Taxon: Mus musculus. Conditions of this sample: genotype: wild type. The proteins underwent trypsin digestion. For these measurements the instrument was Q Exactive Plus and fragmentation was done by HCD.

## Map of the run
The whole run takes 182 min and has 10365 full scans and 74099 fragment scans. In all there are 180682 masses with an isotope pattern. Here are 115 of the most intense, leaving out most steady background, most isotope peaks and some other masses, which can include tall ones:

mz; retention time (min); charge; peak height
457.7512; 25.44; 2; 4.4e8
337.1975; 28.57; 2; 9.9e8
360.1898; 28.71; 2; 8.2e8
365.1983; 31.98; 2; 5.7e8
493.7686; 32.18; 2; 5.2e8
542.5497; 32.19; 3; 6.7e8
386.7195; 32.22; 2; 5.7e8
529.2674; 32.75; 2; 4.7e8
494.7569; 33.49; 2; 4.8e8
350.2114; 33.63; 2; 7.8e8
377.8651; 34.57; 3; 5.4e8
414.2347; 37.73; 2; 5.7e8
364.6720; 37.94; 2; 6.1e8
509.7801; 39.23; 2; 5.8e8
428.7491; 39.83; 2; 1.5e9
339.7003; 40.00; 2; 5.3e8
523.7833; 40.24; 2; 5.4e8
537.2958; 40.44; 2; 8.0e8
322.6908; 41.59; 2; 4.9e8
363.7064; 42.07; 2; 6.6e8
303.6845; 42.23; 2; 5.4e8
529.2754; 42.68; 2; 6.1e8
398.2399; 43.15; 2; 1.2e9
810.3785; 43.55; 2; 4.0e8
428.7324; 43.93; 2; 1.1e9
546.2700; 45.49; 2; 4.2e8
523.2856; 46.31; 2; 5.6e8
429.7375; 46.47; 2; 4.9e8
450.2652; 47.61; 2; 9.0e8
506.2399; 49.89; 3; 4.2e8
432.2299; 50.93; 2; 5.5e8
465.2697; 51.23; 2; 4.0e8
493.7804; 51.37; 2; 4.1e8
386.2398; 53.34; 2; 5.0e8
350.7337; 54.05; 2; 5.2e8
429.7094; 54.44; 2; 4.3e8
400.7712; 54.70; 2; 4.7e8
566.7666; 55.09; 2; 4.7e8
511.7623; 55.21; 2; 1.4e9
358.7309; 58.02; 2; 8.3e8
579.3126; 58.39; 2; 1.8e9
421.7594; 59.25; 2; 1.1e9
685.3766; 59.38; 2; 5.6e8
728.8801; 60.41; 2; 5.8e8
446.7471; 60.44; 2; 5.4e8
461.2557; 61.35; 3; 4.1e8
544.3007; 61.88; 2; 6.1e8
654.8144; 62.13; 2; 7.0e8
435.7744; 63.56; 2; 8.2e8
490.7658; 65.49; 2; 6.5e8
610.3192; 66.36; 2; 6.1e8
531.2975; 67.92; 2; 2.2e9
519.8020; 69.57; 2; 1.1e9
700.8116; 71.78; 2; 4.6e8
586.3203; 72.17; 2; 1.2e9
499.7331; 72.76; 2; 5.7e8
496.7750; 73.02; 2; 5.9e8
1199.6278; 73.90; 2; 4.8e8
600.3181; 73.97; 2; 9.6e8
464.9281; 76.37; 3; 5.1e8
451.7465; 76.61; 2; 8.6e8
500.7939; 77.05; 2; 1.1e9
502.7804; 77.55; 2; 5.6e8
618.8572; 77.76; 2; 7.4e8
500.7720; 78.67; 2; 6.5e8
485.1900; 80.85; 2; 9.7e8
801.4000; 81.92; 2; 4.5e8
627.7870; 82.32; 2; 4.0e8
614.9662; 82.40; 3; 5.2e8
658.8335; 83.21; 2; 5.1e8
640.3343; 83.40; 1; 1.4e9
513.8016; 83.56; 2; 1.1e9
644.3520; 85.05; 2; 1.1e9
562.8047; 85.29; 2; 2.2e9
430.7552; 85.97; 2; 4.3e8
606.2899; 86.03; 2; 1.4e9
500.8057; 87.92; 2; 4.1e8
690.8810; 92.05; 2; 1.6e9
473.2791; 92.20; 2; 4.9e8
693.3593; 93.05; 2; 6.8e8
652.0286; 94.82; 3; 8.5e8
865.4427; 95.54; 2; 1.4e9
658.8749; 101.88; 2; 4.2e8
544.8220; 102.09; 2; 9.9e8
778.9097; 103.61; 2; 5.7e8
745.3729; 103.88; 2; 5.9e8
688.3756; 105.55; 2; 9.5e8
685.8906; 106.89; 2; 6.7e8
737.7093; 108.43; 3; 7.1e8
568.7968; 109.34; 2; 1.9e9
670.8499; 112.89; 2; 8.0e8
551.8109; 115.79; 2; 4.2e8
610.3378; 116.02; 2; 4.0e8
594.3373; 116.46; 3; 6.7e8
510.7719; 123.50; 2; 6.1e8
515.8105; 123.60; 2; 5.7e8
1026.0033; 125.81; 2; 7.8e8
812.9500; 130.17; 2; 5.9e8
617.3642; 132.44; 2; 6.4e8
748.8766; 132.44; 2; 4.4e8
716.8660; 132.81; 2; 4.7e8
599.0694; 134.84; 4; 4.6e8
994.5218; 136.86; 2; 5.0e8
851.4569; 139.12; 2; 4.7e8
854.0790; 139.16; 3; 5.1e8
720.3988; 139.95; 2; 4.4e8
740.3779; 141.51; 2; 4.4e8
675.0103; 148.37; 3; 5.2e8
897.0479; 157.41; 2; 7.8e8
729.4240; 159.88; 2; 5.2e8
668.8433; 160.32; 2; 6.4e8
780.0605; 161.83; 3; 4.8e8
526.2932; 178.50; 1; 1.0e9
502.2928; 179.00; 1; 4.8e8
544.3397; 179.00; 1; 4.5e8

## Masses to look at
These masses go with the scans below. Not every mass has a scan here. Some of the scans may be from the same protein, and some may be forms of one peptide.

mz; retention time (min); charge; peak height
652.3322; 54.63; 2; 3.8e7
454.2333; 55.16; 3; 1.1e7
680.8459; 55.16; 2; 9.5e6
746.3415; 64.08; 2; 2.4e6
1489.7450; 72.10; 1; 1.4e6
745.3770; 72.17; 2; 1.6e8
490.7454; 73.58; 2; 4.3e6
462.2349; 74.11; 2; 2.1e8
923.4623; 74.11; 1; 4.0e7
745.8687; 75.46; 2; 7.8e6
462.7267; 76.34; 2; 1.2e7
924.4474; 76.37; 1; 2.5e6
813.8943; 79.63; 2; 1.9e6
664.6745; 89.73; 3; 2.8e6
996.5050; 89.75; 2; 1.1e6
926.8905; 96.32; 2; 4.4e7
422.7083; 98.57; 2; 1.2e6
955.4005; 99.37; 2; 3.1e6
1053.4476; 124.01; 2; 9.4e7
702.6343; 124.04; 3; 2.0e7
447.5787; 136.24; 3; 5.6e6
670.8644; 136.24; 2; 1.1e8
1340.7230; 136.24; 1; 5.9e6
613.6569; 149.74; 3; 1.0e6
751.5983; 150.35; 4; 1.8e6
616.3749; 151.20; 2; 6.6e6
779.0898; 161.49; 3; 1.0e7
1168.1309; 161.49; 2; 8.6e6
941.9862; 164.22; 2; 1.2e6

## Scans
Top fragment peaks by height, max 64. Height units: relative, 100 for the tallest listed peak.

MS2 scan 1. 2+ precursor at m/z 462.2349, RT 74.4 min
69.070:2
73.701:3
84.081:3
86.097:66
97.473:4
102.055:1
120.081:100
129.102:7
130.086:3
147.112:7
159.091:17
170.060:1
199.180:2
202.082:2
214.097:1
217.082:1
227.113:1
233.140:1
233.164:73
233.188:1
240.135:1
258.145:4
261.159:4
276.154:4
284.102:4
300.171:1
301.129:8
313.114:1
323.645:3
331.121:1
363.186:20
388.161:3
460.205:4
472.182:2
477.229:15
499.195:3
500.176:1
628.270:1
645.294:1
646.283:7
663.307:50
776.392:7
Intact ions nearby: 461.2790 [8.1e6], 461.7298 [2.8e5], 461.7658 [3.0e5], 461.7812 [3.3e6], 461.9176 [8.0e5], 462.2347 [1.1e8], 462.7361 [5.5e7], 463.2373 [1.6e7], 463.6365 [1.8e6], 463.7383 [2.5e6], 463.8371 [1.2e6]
ID: FIWNSEK - very high, 99%
Source protein: Sodium/potassium-transporting ATPase subunit beta-1 (Atp1b1, P14094)
Fragment assignments: 147.112: y1; 276.154: y2; 363.186: y3; 477.229: y4; 663.307: y5; 776.392: y6; 261.159: b2; 129.102: y1-H2O; 130.086: y1-NH3; 258.145: y2-H2O; 460.205: y4-NH3; 645.294: y5-H2O; 646.283: y5-NH3; 323.645: y5-NH3++; 233.164: a2; 202.082: NS internal; 217.082: SE internal; 300.171: IW internal; 301.129: WN internal; 313.114: NSE-H2O internal; 331.121: NSE internal; 388.161: WNS internal; 84.081: Imm-K-NH3; 86.097: Imm-L/I; 102.055: Imm-E; 120.081: Imm-F; 159.091: Imm-W

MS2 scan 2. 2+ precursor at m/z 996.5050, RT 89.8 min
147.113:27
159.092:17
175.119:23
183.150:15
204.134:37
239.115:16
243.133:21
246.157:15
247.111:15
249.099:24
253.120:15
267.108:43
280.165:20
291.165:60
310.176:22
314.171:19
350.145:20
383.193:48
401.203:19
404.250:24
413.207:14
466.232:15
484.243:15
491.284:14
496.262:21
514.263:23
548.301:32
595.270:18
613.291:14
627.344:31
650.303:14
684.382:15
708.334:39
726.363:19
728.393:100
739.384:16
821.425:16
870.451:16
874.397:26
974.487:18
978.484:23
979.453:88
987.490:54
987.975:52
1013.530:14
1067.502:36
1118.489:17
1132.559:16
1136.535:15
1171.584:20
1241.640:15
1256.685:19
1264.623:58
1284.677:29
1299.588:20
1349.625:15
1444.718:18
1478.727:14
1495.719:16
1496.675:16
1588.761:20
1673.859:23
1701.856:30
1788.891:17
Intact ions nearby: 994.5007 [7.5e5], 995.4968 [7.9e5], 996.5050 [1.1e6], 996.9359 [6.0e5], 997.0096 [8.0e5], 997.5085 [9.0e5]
ID: RDLELTPTSGTLC[+57.0215]GSLSGK - very high, 99%
Source protein: MAGUK p55 subfamily member 2 (Mpp2, Q9WV34)
Fragment assignments: 147.113: y1; 204.134: y2; 291.165: y3; 404.250: y4; 491.284: y5; 548.301: y6; 708.334: y7; 821.425: y8; 1264.623: y13; 1478.727: y15; 514.263: b4; 627.344: b5; 728.393: b6; 1013.530: b9; 1171.584: b11; 1284.677: b12; 1444.718: b13; 1588.761: b15; 1701.856: b16; 1788.891: b17; 1256.685: a12; 1673.859: a16; 987.490: parent-H2O++; 243.133: LE internal

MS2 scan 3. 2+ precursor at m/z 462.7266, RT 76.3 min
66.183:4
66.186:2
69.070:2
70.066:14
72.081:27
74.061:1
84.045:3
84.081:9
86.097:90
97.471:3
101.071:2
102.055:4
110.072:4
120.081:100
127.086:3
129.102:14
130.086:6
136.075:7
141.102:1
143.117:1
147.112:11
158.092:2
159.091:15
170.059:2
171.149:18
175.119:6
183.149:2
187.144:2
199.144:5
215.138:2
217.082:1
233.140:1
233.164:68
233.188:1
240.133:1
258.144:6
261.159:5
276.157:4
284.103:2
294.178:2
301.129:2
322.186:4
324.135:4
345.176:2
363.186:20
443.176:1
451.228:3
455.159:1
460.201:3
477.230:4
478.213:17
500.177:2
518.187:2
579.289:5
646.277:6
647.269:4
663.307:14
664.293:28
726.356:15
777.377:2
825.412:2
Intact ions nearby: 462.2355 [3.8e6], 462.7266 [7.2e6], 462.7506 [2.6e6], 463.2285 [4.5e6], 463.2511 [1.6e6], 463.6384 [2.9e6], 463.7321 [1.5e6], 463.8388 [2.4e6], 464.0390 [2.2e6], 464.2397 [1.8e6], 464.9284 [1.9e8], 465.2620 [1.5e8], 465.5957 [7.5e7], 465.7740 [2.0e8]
Compared with scan 1, the neutral mass is about 0.98 Da heavier. The peaks in common include scan 1's b2, y1, y2 and y3. Moved by the same mass: scan 1's y4 to 478.213, y5 to 664.293, y6 to 777.377.
ID: FIWN[+0.9840]SEK - very high, 98%
Source protein: Sodium/potassium-transporting ATPase subunit beta-1 (Atp1b1, P14094)
Fragment assignments: 147.112: y1; 276.157: y2; 363.186: y3; 478.213: y4; 664.293: y5; 777.377: y6; 261.159: b2; 129.102: y1-H2O; 130.086: y1-NH3; 258.144: y2-H2O; 345.176: y3-H2O; 460.201: y4-H2O; 646.277: y5-H2O; 647.269: y5-NH3; 324.135: y5-NH3++; 233.164: a2; 217.082: SE internal; 518.187: WN[+0.9840]SE internal; 84.045: Imm-E-H2O; 84.081: Imm-K-NH3; 86.097: Imm-L/I; 102.055: Imm-E; 120.081: Imm-F; 159.091: Imm-W

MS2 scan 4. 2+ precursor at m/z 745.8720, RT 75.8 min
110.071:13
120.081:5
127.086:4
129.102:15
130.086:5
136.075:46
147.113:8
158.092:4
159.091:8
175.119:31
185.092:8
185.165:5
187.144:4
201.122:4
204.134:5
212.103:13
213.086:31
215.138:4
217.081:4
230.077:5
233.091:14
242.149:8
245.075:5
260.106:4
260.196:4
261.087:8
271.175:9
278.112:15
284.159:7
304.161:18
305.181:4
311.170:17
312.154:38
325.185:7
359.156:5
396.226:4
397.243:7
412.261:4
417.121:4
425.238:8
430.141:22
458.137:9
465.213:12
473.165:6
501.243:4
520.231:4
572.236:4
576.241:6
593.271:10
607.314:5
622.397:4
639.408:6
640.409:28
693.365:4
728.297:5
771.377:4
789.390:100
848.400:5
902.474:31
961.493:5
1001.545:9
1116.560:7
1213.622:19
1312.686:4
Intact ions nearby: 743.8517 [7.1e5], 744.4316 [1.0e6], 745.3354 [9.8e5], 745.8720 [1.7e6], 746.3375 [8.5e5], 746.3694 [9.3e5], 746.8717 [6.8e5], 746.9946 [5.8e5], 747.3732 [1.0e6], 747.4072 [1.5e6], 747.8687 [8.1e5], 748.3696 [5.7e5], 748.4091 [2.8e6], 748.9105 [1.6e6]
ID: YNPN[+0.9840]VLPVQC[+57.0215]TGK - very high, 98%
Source protein: Sodium/potassium-transporting ATPase subunit beta-1 (Atp1b1, P14094)
Fragment assignments: 147.113: y1; 204.134: y2; 305.181: y3; 465.213: y4; 593.271: y5; 789.390: y7; 902.474: y8; 1001.545: y9; 1116.560: y10; 1213.622: y11; 607.314: y11++; 278.112: b2; 129.102: y1-H2O; 130.086: y1-NH3; 576.241: y5-NH3; 771.377: y7-H2O; 260.106: b2-H2O; 261.087: b2-NH3; 473.165: b4-NH3; 572.236: b5-NH3; 185.092: PN[+0.9840]-CO internal; 212.103: NP internal; 213.086: PN[+0.9840] internal; 312.154: PN[+0.9840]V internal; 325.185: PVQ internal; 425.238: PN[+0.9840]VL internal; 136.075: Imm-Y

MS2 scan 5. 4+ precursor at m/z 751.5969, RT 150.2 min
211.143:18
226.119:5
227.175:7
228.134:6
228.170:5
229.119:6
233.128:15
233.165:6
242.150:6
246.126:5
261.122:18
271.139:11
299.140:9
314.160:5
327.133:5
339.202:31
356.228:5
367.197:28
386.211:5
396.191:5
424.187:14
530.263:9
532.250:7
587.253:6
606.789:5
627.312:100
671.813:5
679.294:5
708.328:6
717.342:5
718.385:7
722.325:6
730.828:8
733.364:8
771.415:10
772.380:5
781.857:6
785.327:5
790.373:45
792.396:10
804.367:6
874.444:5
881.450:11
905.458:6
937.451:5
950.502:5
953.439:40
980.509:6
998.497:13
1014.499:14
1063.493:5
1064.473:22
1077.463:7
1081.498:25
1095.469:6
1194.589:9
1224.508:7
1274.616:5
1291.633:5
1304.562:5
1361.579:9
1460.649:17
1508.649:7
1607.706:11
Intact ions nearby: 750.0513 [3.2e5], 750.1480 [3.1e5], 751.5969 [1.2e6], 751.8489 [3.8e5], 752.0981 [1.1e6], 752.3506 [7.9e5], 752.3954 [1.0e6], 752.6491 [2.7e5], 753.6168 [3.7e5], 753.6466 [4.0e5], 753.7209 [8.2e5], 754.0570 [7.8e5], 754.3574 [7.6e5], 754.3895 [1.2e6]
ID: VGNIE[+57.0215]YFGMGGYYGFPLQYYPYYGK - low, 50%; [+57.0215]-VGNIEYFGMGGYYGFPLQYYPYYGK - very low, 15%; VGNIEYFGM[+57.0215]GGYYGFPLQYYPYYGK - very low, 5%
Too few site-determining ions to place the modification firmly.
Source protein: Sodium/potassium-transporting ATPase subunit beta-1 (Atp1b1, P14094), if the peptide is right
Fragment assignments under the best match: 367.197: y3; 530.263: y4; 627.312: y5; 314.160: y5++; 790.373: y6; 953.439: y7; 1081.498: y8; 1194.589: y9; 1291.633: y10; 271.139: b3; 1508.649: b13; 1064.473: y8-NH3; 1274.616: y10-NH3; 211.143: PL internal; 228.134: NI internal; 233.128: YP-CO internal; 242.150: LQ internal; 261.122: YP internal; 299.140: YY-CO internal; 327.133: YY internal; 339.202: PLQ internal; 424.187: YYP internal; 587.253: YYPY internal

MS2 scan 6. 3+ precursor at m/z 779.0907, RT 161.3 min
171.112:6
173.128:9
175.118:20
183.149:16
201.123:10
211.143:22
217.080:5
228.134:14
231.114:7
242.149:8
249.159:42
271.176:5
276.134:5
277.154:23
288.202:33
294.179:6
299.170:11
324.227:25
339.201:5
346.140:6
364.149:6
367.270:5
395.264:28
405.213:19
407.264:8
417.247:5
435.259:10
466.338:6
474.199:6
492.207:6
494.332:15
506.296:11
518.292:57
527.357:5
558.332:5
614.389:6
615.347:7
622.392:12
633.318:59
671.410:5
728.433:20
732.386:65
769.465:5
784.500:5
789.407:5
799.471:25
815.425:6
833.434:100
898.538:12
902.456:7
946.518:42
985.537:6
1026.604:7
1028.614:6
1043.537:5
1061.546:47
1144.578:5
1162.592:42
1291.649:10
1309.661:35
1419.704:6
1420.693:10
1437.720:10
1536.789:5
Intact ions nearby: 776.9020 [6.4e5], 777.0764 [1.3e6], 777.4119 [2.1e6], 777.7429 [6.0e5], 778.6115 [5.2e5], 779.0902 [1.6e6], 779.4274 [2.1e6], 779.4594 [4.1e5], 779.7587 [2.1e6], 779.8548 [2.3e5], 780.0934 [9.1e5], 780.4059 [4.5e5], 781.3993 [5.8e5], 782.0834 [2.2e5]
ID: YLQPLLAVQFTN[+0.9840]LTVDTEIR - very high, 99%
Source protein: Sodium/potassium-transporting ATPase subunit beta-1 (Atp1b1, P14094)
Fragment assignments: 175.118: y1; 288.202: y2; 417.247: y3; 518.292: y4; 633.318: y5; 732.386: y6; 833.434: y7; 946.518: y8; 1061.546: y9; 1162.592: y10; 1309.661: y11; 1437.720: y12; 1536.789: y13; 277.154: b2; 405.213: b3; 615.347: b5; 728.433: b6; 799.471: b7; 898.538: b8; 1026.604: b9; 271.176: y2-NH3; 815.425: y7-H2O; 1043.537: y9-H2O; 1144.578: y10-H2O; 1291.649: y11-H2O; 1419.704: y12-H2O; 1420.693: y12-NH3; 249.159: a2; 171.112: AV internal; 173.128: TV-CO internal; 183.149: PL-CO internal; 201.123: TV internal; 211.143: PL internal; 217.080: TN[+0.9840] internal; 228.134: VQ internal; 242.149: LQ internal; 276.134: QF internal; 299.170: AVQ internal; 324.227: PLL internal; 339.201: LQP internal; 346.140: FTN[+0.9840]-H2O internal; 364.149: FTN[+0.9840] internal; 395.264: PLLA internal; 492.207: QFTN[+0.9840] internal; 494.332: PLLAV internal; 622.392: PLLAVQ internal

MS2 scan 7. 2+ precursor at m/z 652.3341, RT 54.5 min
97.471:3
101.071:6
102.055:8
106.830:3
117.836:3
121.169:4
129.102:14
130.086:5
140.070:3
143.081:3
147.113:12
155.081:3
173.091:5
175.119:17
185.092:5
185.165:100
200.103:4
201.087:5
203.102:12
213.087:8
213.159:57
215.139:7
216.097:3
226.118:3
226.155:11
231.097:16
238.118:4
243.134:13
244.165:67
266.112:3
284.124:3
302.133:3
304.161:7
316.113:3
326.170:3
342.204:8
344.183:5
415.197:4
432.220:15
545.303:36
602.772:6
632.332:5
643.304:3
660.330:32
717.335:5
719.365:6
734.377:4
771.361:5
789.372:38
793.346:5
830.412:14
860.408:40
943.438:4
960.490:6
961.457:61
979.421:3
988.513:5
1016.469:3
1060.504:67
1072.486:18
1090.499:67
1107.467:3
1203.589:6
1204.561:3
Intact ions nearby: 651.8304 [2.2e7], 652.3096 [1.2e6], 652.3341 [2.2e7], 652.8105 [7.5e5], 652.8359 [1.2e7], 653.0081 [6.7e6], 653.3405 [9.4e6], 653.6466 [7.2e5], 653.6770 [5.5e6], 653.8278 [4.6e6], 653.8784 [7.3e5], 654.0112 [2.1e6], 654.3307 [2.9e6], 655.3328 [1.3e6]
ID: TEISFRPNDPK - moderate, 80%
Source protein: Sodium/potassium-transporting ATPase subunit beta-1 (Atp1b1, P14094), if the peptide is right
Fragment assignments: 147.113: y1; 244.165: y2; 960.490: y8; 231.097: b2; 344.183: b3; 734.377: b6; 1060.504: b9; 129.102: y1-H2O; 130.086: y1-NH3; 226.155: y2-H2O; 213.087: b2-H2O; 326.170: b3-H2O; 203.102: a2; 102.055: Imm-E

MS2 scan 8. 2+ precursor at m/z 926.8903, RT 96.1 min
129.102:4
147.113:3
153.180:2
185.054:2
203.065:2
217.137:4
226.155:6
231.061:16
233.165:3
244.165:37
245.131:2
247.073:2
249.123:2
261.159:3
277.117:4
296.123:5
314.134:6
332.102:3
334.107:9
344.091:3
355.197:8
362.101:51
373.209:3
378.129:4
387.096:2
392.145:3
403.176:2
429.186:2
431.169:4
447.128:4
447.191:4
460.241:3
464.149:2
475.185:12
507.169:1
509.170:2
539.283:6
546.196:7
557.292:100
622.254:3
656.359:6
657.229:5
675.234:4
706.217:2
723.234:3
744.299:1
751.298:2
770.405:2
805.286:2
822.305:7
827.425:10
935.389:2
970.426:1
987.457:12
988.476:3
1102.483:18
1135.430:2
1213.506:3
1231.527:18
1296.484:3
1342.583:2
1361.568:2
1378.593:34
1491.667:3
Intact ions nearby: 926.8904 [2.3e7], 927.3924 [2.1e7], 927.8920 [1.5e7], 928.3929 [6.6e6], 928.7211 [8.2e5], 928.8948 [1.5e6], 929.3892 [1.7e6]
ID: DDMIFEDC[+57.0215]GNVPSEPK - very high, 99%
Source protein: Sodium/potassium-transporting ATPase subunit beta-1 (Atp1b1, P14094)
Fragment assignments: 147.113: y1; 244.165: y2; 373.209: y3; 460.241: y4; 557.292: y5; 656.359: y6; 770.405: y7; 827.425: y8; 987.457: y9; 1102.483: y10; 1231.527: y11; 1378.593: y12; 1491.667: y13; 231.061: b2; 362.101: b3; 475.185: b4; 622.254: b5; 751.298: b6; 1296.484: b11; 129.102: y1-H2O; 226.155: y2-H2O; 355.197: y3-H2O; 539.283: y5-H2O; 970.426: y9-NH3; 1213.506: y11-H2O; 1361.568: y12-NH3; 344.091: b3-H2O; 203.065: a2; 334.107: a3; 447.191: a4; 217.137: MI-CO internal; 233.165: IF-CO internal; 245.131: MI internal; 247.073: DM internal; 249.123: FE-CO internal; 261.159: IF internal; 277.117: FE internal; 296.123: PSE-H2O internal; 314.134: PSE internal; 332.102: C[+57.0215]GN internal; 392.145: FED internal; 431.169: C[+57.0215]GNV internal; 447.128: DC[+57.0215]GN internal

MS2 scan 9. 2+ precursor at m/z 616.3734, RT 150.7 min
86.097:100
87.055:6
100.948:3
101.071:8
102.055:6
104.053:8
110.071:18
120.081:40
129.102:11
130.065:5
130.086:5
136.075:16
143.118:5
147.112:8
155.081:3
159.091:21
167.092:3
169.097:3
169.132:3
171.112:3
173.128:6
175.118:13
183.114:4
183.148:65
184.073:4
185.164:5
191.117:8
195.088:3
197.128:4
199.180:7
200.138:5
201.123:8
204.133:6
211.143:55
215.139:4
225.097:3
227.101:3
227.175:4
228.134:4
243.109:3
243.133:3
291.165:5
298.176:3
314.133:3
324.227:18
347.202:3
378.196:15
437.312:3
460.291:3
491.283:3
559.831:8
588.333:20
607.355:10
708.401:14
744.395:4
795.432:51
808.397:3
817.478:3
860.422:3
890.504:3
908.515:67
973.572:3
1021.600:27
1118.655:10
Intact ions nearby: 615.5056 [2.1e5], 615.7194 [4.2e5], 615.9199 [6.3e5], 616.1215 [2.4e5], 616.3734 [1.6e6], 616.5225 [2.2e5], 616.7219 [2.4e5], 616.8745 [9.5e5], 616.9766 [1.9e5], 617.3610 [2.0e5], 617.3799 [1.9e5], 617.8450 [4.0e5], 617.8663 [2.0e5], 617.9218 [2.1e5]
ID: IPILSTFLTAR - very high, 99%
Source protein: Neurochondrin (Ncdn, Q9Z0E0)
Fragment assignments: 175.118: y1; 347.202: y3; 460.291: y4; 607.355: y5; 708.401: y6; 795.432: y7; 908.515: y8; 1021.600: y9; 1118.655: y10; 559.831: y10++; 211.143: b2; 324.227: b3; 437.312: b4; 890.504: y8-H2O; 183.148: a2; 173.128: LS-CO internal; 183.114: LS-H2O internal; 197.128: LT-H2O internal; 199.180: IL-CO internal; 201.123: LS internal; 215.139: LT internal; 227.175: IL internal; 86.097: Imm-L/I; 120.081: Imm-F
Further peaks fit a co-eluting peptide: AFGHHSVSLLDGGFRHWLNQNLPISSGK, charge 5, m/z 615.72; its peaks: 147.112: y1; 204.133: y2; 291.165: y3; 378.196: y4; 491.283: y5; 588.333: y6

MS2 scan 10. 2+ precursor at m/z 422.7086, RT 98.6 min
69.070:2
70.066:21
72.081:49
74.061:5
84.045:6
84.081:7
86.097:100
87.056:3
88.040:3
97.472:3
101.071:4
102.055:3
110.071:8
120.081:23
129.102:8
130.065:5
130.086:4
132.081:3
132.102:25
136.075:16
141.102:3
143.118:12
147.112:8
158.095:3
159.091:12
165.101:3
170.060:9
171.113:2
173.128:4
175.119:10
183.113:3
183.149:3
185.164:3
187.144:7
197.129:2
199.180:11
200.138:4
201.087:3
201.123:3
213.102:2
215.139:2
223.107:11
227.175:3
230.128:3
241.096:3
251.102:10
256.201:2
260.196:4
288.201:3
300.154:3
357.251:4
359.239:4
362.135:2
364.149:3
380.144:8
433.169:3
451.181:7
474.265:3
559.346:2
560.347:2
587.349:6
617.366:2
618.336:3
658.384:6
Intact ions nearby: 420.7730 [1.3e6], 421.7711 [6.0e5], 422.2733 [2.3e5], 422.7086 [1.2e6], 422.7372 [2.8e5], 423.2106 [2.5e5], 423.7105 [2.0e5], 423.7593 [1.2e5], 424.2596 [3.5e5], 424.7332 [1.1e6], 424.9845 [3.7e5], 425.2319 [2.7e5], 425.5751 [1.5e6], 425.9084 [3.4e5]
ID: no peptide assigned

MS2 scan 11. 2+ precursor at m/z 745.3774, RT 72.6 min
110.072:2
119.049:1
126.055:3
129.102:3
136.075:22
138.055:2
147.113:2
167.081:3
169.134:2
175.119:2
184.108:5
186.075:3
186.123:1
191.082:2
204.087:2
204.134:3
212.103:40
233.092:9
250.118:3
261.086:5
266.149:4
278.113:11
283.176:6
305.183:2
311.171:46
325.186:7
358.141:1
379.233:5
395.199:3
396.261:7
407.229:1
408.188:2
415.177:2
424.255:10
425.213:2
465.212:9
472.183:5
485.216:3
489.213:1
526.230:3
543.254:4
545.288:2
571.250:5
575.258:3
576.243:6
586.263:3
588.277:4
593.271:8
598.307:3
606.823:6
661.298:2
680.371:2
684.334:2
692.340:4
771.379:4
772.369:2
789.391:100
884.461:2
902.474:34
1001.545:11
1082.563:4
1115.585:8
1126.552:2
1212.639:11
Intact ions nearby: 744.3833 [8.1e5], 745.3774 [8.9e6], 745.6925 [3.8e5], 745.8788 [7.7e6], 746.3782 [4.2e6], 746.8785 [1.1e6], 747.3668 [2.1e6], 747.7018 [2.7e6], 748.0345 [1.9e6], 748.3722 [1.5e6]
Compared with scan 4, the neutral mass is about 0.99 Da lighter. Shared peaks include that scan's y1, y2, y3, y4, y5, y7, y8 and y9. Shifted by that mass, divided by the ion's charge: scan 4's y10 to 1115.585, y11 to 1212.639, y11++ to 606.823.
ID: YNPNVLPVQC[+57.0215]TGK - very high, 99%
Source protein: Sodium/potassium-transporting ATPase subunit beta-1 (Atp1b1, P14094)
Fragment assignments: 147.113: y1; 204.134: y2; 305.183: y3; 465.212: y4; 593.271: y5; 692.340: y6; 789.391: y7; 395.199: y7++; 902.474: y8; 1001.545: y9; 1115.585: y10; 1212.639: y11; 606.823: y11++; 278.113: b2; 489.213: b4; 588.277: b5; 129.102: y1-H2O; 186.123: y2-H2O; 575.258: y5-H2O; 576.243: y5-NH3; 771.379: y7-H2O; 772.369: y7-NH3; 884.461: y8-H2O; 598.307: y11-NH3++; 261.086: b2-NH3; 358.141: b3-NH3; 472.183: b4-NH3; 571.250: b5-NH3; 684.334: b6-NH3; 250.118: a2; 184.108: NP-CO internal; 212.103: NP internal; 311.171: PNV internal; 325.186: PVQ internal; 424.255: PNVL internal; 425.213: NPNV internal; 485.216: PVQC[+57.0215] internal; 586.263: PVQC[+57.0215]T internal; 136.075: Imm-Y

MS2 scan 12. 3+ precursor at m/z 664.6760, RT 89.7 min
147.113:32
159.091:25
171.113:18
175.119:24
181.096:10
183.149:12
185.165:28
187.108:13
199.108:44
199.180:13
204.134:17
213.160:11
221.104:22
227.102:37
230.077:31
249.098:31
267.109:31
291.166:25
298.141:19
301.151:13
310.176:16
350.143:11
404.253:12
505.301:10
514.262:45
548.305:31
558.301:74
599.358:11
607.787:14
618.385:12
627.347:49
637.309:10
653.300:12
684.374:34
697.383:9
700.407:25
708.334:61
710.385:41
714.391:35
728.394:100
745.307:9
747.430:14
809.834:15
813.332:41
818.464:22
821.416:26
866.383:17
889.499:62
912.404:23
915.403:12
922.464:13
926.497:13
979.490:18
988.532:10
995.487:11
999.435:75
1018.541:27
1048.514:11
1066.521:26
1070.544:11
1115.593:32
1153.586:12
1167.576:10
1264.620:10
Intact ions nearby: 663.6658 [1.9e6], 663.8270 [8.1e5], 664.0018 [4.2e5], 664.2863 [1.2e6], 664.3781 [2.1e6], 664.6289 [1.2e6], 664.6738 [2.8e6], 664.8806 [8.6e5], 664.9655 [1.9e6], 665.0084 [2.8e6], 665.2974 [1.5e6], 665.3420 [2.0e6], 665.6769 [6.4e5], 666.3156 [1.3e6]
Same neutral mass as scan 2, at another charge and at about the same time. Shared peaks include that scan's y1, y2, y3, y4, y6, y7, y8 and y13.
ID: RDLELTPTSGTLC[+57.0215]GSLSGK - very high, 99%
Source protein: MAGUK p55 subfamily member 2 (Mpp2, Q9WV34)
Fragment assignments: 147.113: y1; 204.134: y2; 291.166: y3; 404.253: y4; 548.305: y6; 708.334: y7; 821.416: y8; 922.464: y9; 979.490: y10; 1066.521: y11; 1167.576: y12; 1264.620: y13; 514.262: b4; 627.347: b5; 728.394: b6; 926.497: b8; 1070.544: b10; 187.108: y2-NH3; 1048.514: y11-H2O; 710.385: b6-H2O; 1153.586: b11-H2O

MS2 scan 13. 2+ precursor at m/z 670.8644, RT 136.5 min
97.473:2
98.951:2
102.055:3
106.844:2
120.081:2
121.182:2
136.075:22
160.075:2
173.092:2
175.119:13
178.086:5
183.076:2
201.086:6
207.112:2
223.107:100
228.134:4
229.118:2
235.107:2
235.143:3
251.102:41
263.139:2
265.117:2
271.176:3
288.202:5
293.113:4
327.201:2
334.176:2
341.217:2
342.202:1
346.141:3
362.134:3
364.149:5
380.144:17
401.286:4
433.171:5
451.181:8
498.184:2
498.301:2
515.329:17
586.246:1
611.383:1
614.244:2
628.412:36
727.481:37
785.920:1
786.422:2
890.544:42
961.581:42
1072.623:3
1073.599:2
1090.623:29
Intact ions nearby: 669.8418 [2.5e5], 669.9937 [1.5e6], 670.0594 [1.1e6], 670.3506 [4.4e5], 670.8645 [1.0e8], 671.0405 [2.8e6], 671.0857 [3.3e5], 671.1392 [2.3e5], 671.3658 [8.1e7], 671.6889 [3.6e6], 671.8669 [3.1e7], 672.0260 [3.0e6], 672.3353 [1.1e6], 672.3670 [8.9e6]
ID: SYEAYVLNIIR - very high, 99%
Source protein: Sodium/potassium-transporting ATPase subunit beta-1 (Atp1b1, P14094)
Fragment assignments: 175.119: y1; 288.202: y2; 401.286: y3; 515.329: y4; 628.412: y5; 727.481: y6; 890.544: y7; 961.581: y8; 1090.623: y9; 251.102: b2; 380.144: b3; 451.181: b4; 614.244: b5; 271.176: y2-NH3; 498.301: y4-NH3; 611.383: y5-NH3; 1073.599: y9-NH3; 362.134: b3-H2O; 433.171: b4-H2O; 223.107: a2; 586.246: a5; 173.092: EA-CO internal; 183.076: EA-H2O internal; 201.086: EA internal; 207.112: AY-CO internal; 228.134: LN internal; 235.107: AY internal; 235.143: YV-CO internal; 263.139: YV internal; 265.117: YE-CO internal; 293.113: YE internal; 327.201: VLN internal; 334.176: AYV internal; 341.217: LNI internal; 346.141: YEA-H2O internal; 364.149: YEA internal; 102.055: Imm-E; 136.075: Imm-Y

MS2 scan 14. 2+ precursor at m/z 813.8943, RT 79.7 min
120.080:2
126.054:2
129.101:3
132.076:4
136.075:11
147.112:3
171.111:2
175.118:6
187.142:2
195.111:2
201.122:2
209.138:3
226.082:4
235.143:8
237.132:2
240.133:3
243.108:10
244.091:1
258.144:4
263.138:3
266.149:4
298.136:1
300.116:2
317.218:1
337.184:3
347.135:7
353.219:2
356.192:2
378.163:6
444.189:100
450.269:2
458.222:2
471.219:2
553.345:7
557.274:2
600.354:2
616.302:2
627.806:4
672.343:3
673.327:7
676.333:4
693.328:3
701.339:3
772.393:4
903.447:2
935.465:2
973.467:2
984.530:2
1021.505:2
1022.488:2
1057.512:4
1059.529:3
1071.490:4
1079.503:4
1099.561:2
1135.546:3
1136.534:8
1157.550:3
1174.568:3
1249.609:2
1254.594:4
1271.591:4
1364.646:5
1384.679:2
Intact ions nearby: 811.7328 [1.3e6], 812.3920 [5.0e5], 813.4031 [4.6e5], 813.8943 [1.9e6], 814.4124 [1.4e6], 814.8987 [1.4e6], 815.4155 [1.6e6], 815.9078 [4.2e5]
ID: NQIDVNEISC[+57.0215]HLGK - high, 90%
Source protein: AarF domain-containing protein kinase 1 (Adck1, Q9D0L4)
Fragment assignments: 147.112: y1; 317.218: y3; 701.339: y6; 1057.512: y9; 1271.591: y11; 1384.679: y12; 243.108: b2; 356.192: b3; 471.219: b4; 129.101: y1-H2O; 226.082: b2-NH3

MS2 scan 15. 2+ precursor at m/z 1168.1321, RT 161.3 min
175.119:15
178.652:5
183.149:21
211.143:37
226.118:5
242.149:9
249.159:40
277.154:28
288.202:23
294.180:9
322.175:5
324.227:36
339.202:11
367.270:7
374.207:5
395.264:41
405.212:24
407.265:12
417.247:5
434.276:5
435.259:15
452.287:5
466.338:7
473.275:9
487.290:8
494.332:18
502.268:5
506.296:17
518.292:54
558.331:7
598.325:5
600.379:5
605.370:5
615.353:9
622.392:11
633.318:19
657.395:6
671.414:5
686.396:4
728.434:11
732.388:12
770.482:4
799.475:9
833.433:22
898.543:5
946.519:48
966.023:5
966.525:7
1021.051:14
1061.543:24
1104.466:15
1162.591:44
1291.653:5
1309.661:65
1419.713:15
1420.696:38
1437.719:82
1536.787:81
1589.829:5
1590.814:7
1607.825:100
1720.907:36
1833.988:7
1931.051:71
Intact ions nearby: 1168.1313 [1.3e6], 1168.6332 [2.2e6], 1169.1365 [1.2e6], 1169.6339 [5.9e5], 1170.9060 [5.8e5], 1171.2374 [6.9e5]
The same neutral mass as scan 6, in a different charge state and at about the same time. The peaks in common include scan 6's y6, y7, y8, y9, y10, y11, y12 and y13.
ID: YLQPLLAVQFTN[+0.9840]LTVDTEIR - very high, 99%
Source protein: Sodium/potassium-transporting ATPase subunit beta-1 (Atp1b1, P14094)
Fragment assignments: 175.119: y1; 288.202: y2; 417.247: y3; 518.292: y4; 633.318: y5; 732.388: y6; 833.433: y7; 946.519: y8; 1061.543: y9; 1162.591: y10; 1309.661: y11; 1437.719: y12; 1536.787: y13; 1607.825: y14; 1720.907: y15; 1833.988: y16; 1931.051: y17; 966.023: y17++; 277.154: b2; 405.212: b3; 502.268: b4; 615.353: b5; 728.434: b6; 799.475: b7; 898.543: b8; 1291.653: y11-H2O; 1419.713: y12-H2O; 1420.696: y12-NH3; 1021.051: y18-H2O++; 598.325: b5-NH3; 249.159: a2; 183.149: PL-CO internal; 211.143: PL internal; 226.118: QP internal; 242.149: LQ internal; 324.227: PLL internal; 339.202: LQP internal; 395.264: PLLA internal; 452.287: LQPL internal; 494.332: PLLAV internal; 622.392: PLLAVQ internal; 966.525: y17++ 13C

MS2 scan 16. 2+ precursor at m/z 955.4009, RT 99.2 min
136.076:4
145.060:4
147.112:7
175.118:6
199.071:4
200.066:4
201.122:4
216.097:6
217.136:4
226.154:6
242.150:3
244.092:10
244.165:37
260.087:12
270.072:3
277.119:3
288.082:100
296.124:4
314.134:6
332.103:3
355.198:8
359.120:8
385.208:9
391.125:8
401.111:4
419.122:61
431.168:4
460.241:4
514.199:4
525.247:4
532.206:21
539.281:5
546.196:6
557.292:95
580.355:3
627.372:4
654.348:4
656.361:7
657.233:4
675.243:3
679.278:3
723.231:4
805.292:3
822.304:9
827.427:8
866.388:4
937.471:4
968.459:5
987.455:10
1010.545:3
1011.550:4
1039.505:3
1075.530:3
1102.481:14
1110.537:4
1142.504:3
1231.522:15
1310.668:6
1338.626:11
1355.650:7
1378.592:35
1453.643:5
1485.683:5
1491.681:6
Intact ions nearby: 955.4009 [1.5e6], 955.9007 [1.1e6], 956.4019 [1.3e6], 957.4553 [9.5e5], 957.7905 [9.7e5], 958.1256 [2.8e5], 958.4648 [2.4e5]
Compared with scan 8, this peptide measures about 57.02 Da heavier. The peaks in common include scan 8's y5, y6, y8, y9, y10, y11, y12 and y13. Moved by the same mass: that scan's b2 to 288.082, b3 to 419.122, b4 to 532.206, b5 to 679.278.
ID: [+57.0215]-DDMIFEDC[+57.0215]GNVPSEPK - low, 60%; DD[+57.0215]MIFEDC[+57.0215]GNVPSEPK - very low, 5%; D[+57.0215]DMIFEDC[+57.0215]GNVPSEPK - very low, 5%
Too few site-determining ions to place the modification firmly.
Source protein: Sodium/potassium-transporting ATPase subunit beta-1 (Atp1b1, P14094), if the peptide is right
Fragment assignments under the best match: 147.112: y1; 244.165: y2; 460.241: y4; 557.292: y5; 656.361: y6; 827.427: y8; 987.455: y9; 1102.481: y10; 1231.522: y11; 1378.592: y12; 1491.681: y13; 288.082: b2; 419.122: b3; 532.206: b4; 679.278: b5; 226.154: y2-H2O; 355.198: y3-H2O; 539.281: y5-H2O; 270.072: b2-H2O; 401.111: b3-H2O; 514.199: b4-H2O; 145.060: a1; 260.087: a2; 391.125: a3; 277.119: FE internal; 296.124: PSE-H2O internal; 314.134: PSE internal; 332.103: C[+57.0215]GN internal; 431.168: C[+57.0215]GNV internal

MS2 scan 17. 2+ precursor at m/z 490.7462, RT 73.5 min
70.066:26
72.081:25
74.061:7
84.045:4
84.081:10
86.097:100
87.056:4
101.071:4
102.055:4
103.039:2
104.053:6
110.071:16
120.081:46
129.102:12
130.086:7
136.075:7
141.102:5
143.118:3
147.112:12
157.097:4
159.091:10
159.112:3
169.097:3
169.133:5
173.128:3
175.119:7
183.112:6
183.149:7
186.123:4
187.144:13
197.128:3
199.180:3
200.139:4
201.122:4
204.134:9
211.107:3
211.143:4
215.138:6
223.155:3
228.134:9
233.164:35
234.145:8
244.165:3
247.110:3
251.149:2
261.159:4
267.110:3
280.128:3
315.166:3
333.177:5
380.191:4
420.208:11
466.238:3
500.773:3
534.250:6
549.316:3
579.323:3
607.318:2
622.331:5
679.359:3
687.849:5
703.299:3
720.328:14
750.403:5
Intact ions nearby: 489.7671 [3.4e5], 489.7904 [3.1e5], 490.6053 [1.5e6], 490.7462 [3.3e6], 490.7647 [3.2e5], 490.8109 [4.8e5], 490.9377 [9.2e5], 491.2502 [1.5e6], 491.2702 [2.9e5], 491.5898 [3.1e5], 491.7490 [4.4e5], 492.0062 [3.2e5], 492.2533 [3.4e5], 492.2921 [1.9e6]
Compared with scan 1, this peptide measures about 57.02 Da heavier. Recurring here: that scan's b2 and y1. Moved by the same mass: that scan's y2 to 333.177, y3 to 420.208, y4 to 534.250, y5 to 720.328.
ID: FIWNSE[+57.0215]K - moderate, 75%
Source protein: Sodium/potassium-transporting ATPase subunit beta-1 (Atp1b1, P14094), if the peptide is right
Fragment assignments: 147.112: y1; 333.177: y2; 420.208: y3; 534.250: y4; 720.328: y5; 261.159: b2; 129.102: y1-H2O; 130.086: y1-NH3; 315.166: y2-H2O; 703.299: y5-NH3; 233.164: a2; 84.081: Imm-K-NH3; 86.097: Imm-L/I; 87.056: Imm-N; 120.081: Imm-F; 159.091: Imm-W

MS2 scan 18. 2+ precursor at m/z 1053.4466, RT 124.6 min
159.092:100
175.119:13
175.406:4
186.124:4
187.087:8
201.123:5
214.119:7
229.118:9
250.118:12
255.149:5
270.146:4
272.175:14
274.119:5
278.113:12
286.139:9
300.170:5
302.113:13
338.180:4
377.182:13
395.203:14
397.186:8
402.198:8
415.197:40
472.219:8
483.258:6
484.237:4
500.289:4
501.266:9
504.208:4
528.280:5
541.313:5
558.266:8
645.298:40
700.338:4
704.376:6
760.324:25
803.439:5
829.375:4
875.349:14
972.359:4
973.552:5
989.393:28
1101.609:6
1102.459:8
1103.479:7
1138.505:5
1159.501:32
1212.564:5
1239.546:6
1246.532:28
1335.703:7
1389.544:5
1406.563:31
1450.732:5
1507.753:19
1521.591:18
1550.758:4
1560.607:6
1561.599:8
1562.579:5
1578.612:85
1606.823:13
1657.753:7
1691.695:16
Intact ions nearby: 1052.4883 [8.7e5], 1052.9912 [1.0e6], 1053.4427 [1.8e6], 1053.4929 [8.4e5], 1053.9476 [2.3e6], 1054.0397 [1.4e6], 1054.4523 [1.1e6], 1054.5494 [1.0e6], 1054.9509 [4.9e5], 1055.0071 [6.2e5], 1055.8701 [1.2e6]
ID: LDWLGN[+0.9840]C[+57.0215]SGLNDDSYGYR - very high, 99%
Source protein: Sodium/potassium-transporting ATPase subunit beta-1 (Atp1b1, P14094)
Fragment assignments: 175.119: y1; 338.180: y2; 395.203: y3; 558.266: y4; 645.298: y5; 760.324: y6; 875.349: y7; 989.393: y8; 1159.501: y10; 1246.532: y11; 1406.563: y12; 1521.591: y13; 1578.612: y14; 1691.695: y15; 229.118: b2; 415.197: b3; 528.280: b4; 972.359: y8-NH3; 1389.544: y12-NH3; 1560.607: y14-H2O; 397.186: b3-H2O; 201.123: a2; 500.289: a4; 272.175: WL-CO internal; 274.119: DW-CO internal; 286.139: LGN[+0.9840] internal; 300.170: WL internal; 302.113: DW internal; 472.219: DWLG internal; 159.092: Imm-W; 1561.599: y14-H2O 13C

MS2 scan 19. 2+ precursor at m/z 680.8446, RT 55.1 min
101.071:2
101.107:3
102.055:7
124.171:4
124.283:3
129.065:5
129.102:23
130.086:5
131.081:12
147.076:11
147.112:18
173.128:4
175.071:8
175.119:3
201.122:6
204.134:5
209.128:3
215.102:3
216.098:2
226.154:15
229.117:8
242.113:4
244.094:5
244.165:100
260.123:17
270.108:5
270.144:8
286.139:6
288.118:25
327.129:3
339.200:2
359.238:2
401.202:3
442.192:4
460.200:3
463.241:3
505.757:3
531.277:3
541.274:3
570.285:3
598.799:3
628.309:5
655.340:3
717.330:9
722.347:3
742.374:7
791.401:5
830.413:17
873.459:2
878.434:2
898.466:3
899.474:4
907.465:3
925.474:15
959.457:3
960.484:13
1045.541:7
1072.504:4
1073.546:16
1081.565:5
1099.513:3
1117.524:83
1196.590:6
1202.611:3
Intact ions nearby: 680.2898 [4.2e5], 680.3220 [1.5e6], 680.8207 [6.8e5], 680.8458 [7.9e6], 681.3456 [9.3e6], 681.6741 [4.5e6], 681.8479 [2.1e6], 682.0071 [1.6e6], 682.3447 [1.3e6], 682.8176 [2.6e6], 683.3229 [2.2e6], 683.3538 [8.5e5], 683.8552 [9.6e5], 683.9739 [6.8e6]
ID: [+57.0215]-TEISFRPNDPK - high, 85%
Source protein: Sodium/potassium-transporting ATPase subunit beta-1 (Atp1b1, P14094)
Fragment assignments: 147.112: y1; 244.165: y2; 570.285: y5; 873.459: y7; 960.484: y8; 1202.611: y10; 288.118: b2; 401.202: b3; 791.401: b6; 1117.524: b9; 129.102: y1-H2O; 130.086: y1-NH3; 226.154: y2-H2O; 270.108: b2-H2O; 1099.513: b9-H2O; 131.081: a1; 260.123: a2; 173.128: IS-CO internal; 201.122: IS internal; 327.129: PND internal; 101.107: Imm-K; 102.055: Imm-E

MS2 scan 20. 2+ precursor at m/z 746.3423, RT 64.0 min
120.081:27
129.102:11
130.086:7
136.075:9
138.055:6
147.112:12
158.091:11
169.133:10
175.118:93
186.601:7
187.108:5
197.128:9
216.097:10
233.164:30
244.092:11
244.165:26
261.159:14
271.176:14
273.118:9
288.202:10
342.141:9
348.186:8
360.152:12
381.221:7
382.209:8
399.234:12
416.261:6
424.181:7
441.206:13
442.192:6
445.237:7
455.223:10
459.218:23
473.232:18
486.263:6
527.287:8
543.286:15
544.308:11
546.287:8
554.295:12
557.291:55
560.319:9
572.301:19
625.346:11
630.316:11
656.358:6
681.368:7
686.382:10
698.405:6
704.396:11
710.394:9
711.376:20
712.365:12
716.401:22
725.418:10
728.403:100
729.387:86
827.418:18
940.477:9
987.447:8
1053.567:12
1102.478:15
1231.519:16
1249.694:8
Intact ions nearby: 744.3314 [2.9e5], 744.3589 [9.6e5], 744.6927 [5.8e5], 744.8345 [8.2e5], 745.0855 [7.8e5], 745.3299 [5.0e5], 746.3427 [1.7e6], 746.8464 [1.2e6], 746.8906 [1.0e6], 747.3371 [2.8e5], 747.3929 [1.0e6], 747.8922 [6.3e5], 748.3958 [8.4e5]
Against scan 8, this peptide measures about 361.10 Da lighter. Recurring here: that scan's y1, y2, y5, y6, y8, y9, y10 and y11. Moved by the same mass: scan 8's b5 to 261.159 (b2 here).
ID: IFEDC[+57.0215]GNVPSEPK - very high, 99%
Source protein: Sodium/potassium-transporting ATPase subunit beta-1 (Atp1b1, P14094)
Fragment assignments: 147.112: y1; 244.165: y2; 557.291: y5; 656.358: y6; 827.418: y8; 987.447: y9; 1102.478: y10; 1231.519: y11; 261.159: b2; 129.102: y1-H2O; 130.086: y1-NH3; 233.164: a2; 120.081: Imm-F

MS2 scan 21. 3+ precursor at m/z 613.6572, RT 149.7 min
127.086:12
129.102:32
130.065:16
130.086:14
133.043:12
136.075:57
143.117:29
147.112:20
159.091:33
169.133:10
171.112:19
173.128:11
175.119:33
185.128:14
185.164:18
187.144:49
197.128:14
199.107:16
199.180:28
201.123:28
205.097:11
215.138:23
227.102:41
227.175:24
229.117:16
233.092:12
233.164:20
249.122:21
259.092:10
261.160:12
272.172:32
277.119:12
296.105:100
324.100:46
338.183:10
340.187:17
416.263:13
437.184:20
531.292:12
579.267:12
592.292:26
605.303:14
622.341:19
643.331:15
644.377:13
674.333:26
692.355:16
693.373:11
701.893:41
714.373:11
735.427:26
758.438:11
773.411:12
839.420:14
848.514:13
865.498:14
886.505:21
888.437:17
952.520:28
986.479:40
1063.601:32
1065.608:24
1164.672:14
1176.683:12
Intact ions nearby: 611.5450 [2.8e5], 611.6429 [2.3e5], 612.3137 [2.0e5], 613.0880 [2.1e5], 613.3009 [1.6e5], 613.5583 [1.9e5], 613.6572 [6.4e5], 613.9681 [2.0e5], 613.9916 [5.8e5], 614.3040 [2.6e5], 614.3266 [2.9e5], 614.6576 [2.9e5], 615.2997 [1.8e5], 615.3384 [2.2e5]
ID: C[+57.0215]YLPEISQLLNHVPR - very high, 99%
Source protein: AarF domain-containing protein kinase 1 (Adck1, Q9D0L4)
Fragment assignments: 175.119: y1; 272.172: y2; 622.341: y5; 735.427: y6; 848.514: y7; 1063.601: y9; 1176.683: y10; 701.893: y12++; 758.438: y13++; 324.100: b2; 437.184: b3; 693.373: y12-NH3++; 133.043: a1; 296.105: a2; 340.187: LPE internal; 136.075: Imm-Y

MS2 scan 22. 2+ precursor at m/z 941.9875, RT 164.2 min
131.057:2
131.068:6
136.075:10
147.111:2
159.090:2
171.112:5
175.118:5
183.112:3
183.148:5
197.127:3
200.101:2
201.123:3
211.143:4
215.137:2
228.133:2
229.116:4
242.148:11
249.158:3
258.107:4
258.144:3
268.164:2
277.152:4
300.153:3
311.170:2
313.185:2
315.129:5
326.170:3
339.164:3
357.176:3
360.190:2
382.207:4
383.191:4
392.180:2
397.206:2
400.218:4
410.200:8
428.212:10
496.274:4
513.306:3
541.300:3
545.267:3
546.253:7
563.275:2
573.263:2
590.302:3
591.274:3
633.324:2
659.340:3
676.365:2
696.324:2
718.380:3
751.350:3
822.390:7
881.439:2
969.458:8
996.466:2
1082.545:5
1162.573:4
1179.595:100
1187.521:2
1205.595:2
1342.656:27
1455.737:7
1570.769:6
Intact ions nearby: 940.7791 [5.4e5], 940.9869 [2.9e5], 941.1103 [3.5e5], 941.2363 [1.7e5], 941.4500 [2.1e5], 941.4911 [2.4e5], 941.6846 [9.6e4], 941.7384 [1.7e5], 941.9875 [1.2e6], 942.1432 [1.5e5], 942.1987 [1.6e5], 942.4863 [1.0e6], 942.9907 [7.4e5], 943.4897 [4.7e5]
ID: LGAADLYPLFAC[+57.0215]MLTAR - high, 90%
Source protein: AarF domain-containing protein kinase 1 (Adck1, Q9D0L4)
Fragment assignments: 175.118: y1; 751.350: y6; 822.390: y7; 969.458: y8; 1082.545: y9; 1179.595: y10; 590.302: y10++; 1342.656: y11; 1455.737: y12; 1570.769: y13; 171.112: b2; 242.148: b3; 313.185: b4; 428.212: b5; 541.300: b6; 1162.573: y10-NH3; 410.200: b5-H2O; 400.218: a5; 183.148: PL-CO internal; 197.127: LT-H2O internal; 200.101: GAA internal; 201.123: DL-CO internal; 211.143: PL internal; 215.137: LT internal; 229.116: DL internal; 249.158: LY-CO internal; 258.107: AAD internal; 277.152: LY internal; 300.153: ADL internal; 315.129: GAAD internal; 392.180: DLY internal; 136.075: Imm-Y

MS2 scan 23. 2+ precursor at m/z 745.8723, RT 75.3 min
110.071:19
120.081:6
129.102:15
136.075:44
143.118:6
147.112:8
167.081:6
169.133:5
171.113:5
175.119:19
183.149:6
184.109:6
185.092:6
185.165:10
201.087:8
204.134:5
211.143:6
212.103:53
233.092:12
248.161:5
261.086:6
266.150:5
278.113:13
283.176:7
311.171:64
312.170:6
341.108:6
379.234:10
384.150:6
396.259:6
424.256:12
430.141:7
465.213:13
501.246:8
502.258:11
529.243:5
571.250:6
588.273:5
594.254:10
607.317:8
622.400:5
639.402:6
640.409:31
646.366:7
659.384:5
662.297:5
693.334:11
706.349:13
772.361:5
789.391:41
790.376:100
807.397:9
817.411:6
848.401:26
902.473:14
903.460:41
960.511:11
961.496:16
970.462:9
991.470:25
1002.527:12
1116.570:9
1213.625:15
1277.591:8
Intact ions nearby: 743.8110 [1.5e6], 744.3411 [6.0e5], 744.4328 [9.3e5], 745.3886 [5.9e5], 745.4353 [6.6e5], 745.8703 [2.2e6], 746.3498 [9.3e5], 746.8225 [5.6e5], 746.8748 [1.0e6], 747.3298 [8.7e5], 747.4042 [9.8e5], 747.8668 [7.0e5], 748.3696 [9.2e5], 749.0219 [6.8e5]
Same precursor as scan 4. A modification may sit on another residue here, which would move the fragments between the two sites. The peaks in common include scan 4's b2, y1, y2, y4, y10, y11 and y11++.
ID: YNPNVLPVQ[+0.9840]C[+57.0215]TGK - very high, 99%
Source protein: Sodium/potassium-transporting ATPase subunit beta-1 (Atp1b1, P14094)
Fragment assignments: 147.112: y1; 204.134: y2; 465.213: y4; 594.254: y5; 790.376: y7; 903.460: y8; 1002.527: y9; 1116.570: y10; 1213.625: y11; 607.317: y11++; 278.113: b2; 588.273: b5; 129.102: y1-H2O; 772.361: y7-H2O; 261.086: b2-NH3; 571.250: b5-NH3; 311.171: PNV internal; 424.256: PNVL internal; 136.075: Imm-Y

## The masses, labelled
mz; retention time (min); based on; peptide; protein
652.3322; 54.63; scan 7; TEISFRPNDPK (uncertain); Atp1b1, if the peptide is right
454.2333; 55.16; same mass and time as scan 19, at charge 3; [+57.0215]-TEISFRPNDPK; Atp1b1
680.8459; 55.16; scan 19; [+57.0215]-TEISFRPNDPK; Atp1b1
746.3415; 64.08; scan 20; IFEDC[+57.0215]GNVPSEPK; Atp1b1
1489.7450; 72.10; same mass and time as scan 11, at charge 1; YNPNVLPVQC[+57.0215]TGK; Atp1b1
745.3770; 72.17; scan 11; YNPNVLPVQC[+57.0215]TGK; Atp1b1
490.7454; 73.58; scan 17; FIWNSE[+57.0215]K (uncertain); Atp1b1, if the peptide is right
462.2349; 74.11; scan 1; FIWNSEK; Atp1b1
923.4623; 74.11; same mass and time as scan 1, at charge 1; FIWNSEK; Atp1b1
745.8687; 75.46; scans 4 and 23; YNPNVLPVQ[+0.9840]C[+57.0215]TGK; Atp1b1
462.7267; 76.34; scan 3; FIWN[+0.9840]SEK; Atp1b1
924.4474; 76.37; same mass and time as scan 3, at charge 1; FIWN[+0.9840]SEK; Atp1b1
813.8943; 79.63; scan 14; NQIDVNEISC[+57.0215]HLGK; Adck1
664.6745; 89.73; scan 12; RDLELTPTSGTLC[+57.0215]GSLSGK; Mpp2
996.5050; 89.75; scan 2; RDLELTPTSGTLC[+57.0215]GSLSGK; Mpp2
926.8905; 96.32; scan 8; DDMIFEDC[+57.0215]GNVPSEPK; Atp1b1
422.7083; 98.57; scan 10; unknown; -
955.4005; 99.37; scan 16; [+57.0215]-DDMIFEDC[+57.0215]GNVPSEPK (uncertain); Atp1b1, if the peptide is right
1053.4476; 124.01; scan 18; LDWLGN[+0.9840]C[+57.0215]SGLNDDSYGYR; Atp1b1
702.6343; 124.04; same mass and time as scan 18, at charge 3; LDWLGN[+0.9840]C[+57.0215]SGLNDDSYGYR; Atp1b1
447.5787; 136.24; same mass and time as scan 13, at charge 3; SYEAYVLNIIR; Atp1b1
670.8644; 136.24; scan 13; SYEAYVLNIIR; Atp1b1
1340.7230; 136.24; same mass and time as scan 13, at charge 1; SYEAYVLNIIR; Atp1b1
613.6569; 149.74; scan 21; C[+57.0215]YLPEISQLLNHVPR; Adck1
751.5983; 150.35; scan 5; VGNIE[+57.0215]YFGMGGYYGFPLQYYPYYGK (only a guess); Atp1b1, if the peptide is right
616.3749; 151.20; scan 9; IPILSTFLTAR; Ncdn
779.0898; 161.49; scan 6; YLQPLLAVQFTN[+0.9840]LTVDTEIR; Atp1b1
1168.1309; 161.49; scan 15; YLQPLLAVQFTN[+0.9840]LTVDTEIR; Atp1b1
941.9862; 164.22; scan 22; LGAADLYPLFAC[+57.0215]MLTAR; Adck1

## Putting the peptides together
- Scans 1, 3, 4, 6, 8, 11, 13, 15, 18, 19, 20 and 23: 8 peptides of Sodium/potassium-transporting ATPase subunit beta-1 (Atp1b1, P14094). These scans cover residues 15-21, 86-107, 119-134, 153-170, 205-217 and 255-274 of its 304 residues. Scans 5, 7, 16 and 17 may belong here too.
- Scans 14, 21 and 22: 3 peptides of AarF domain-containing protein kinase 1 (Adck1, Q9D0L4). These scans cover residues 280-293, 368-384 and 412-426 of its 525 residues.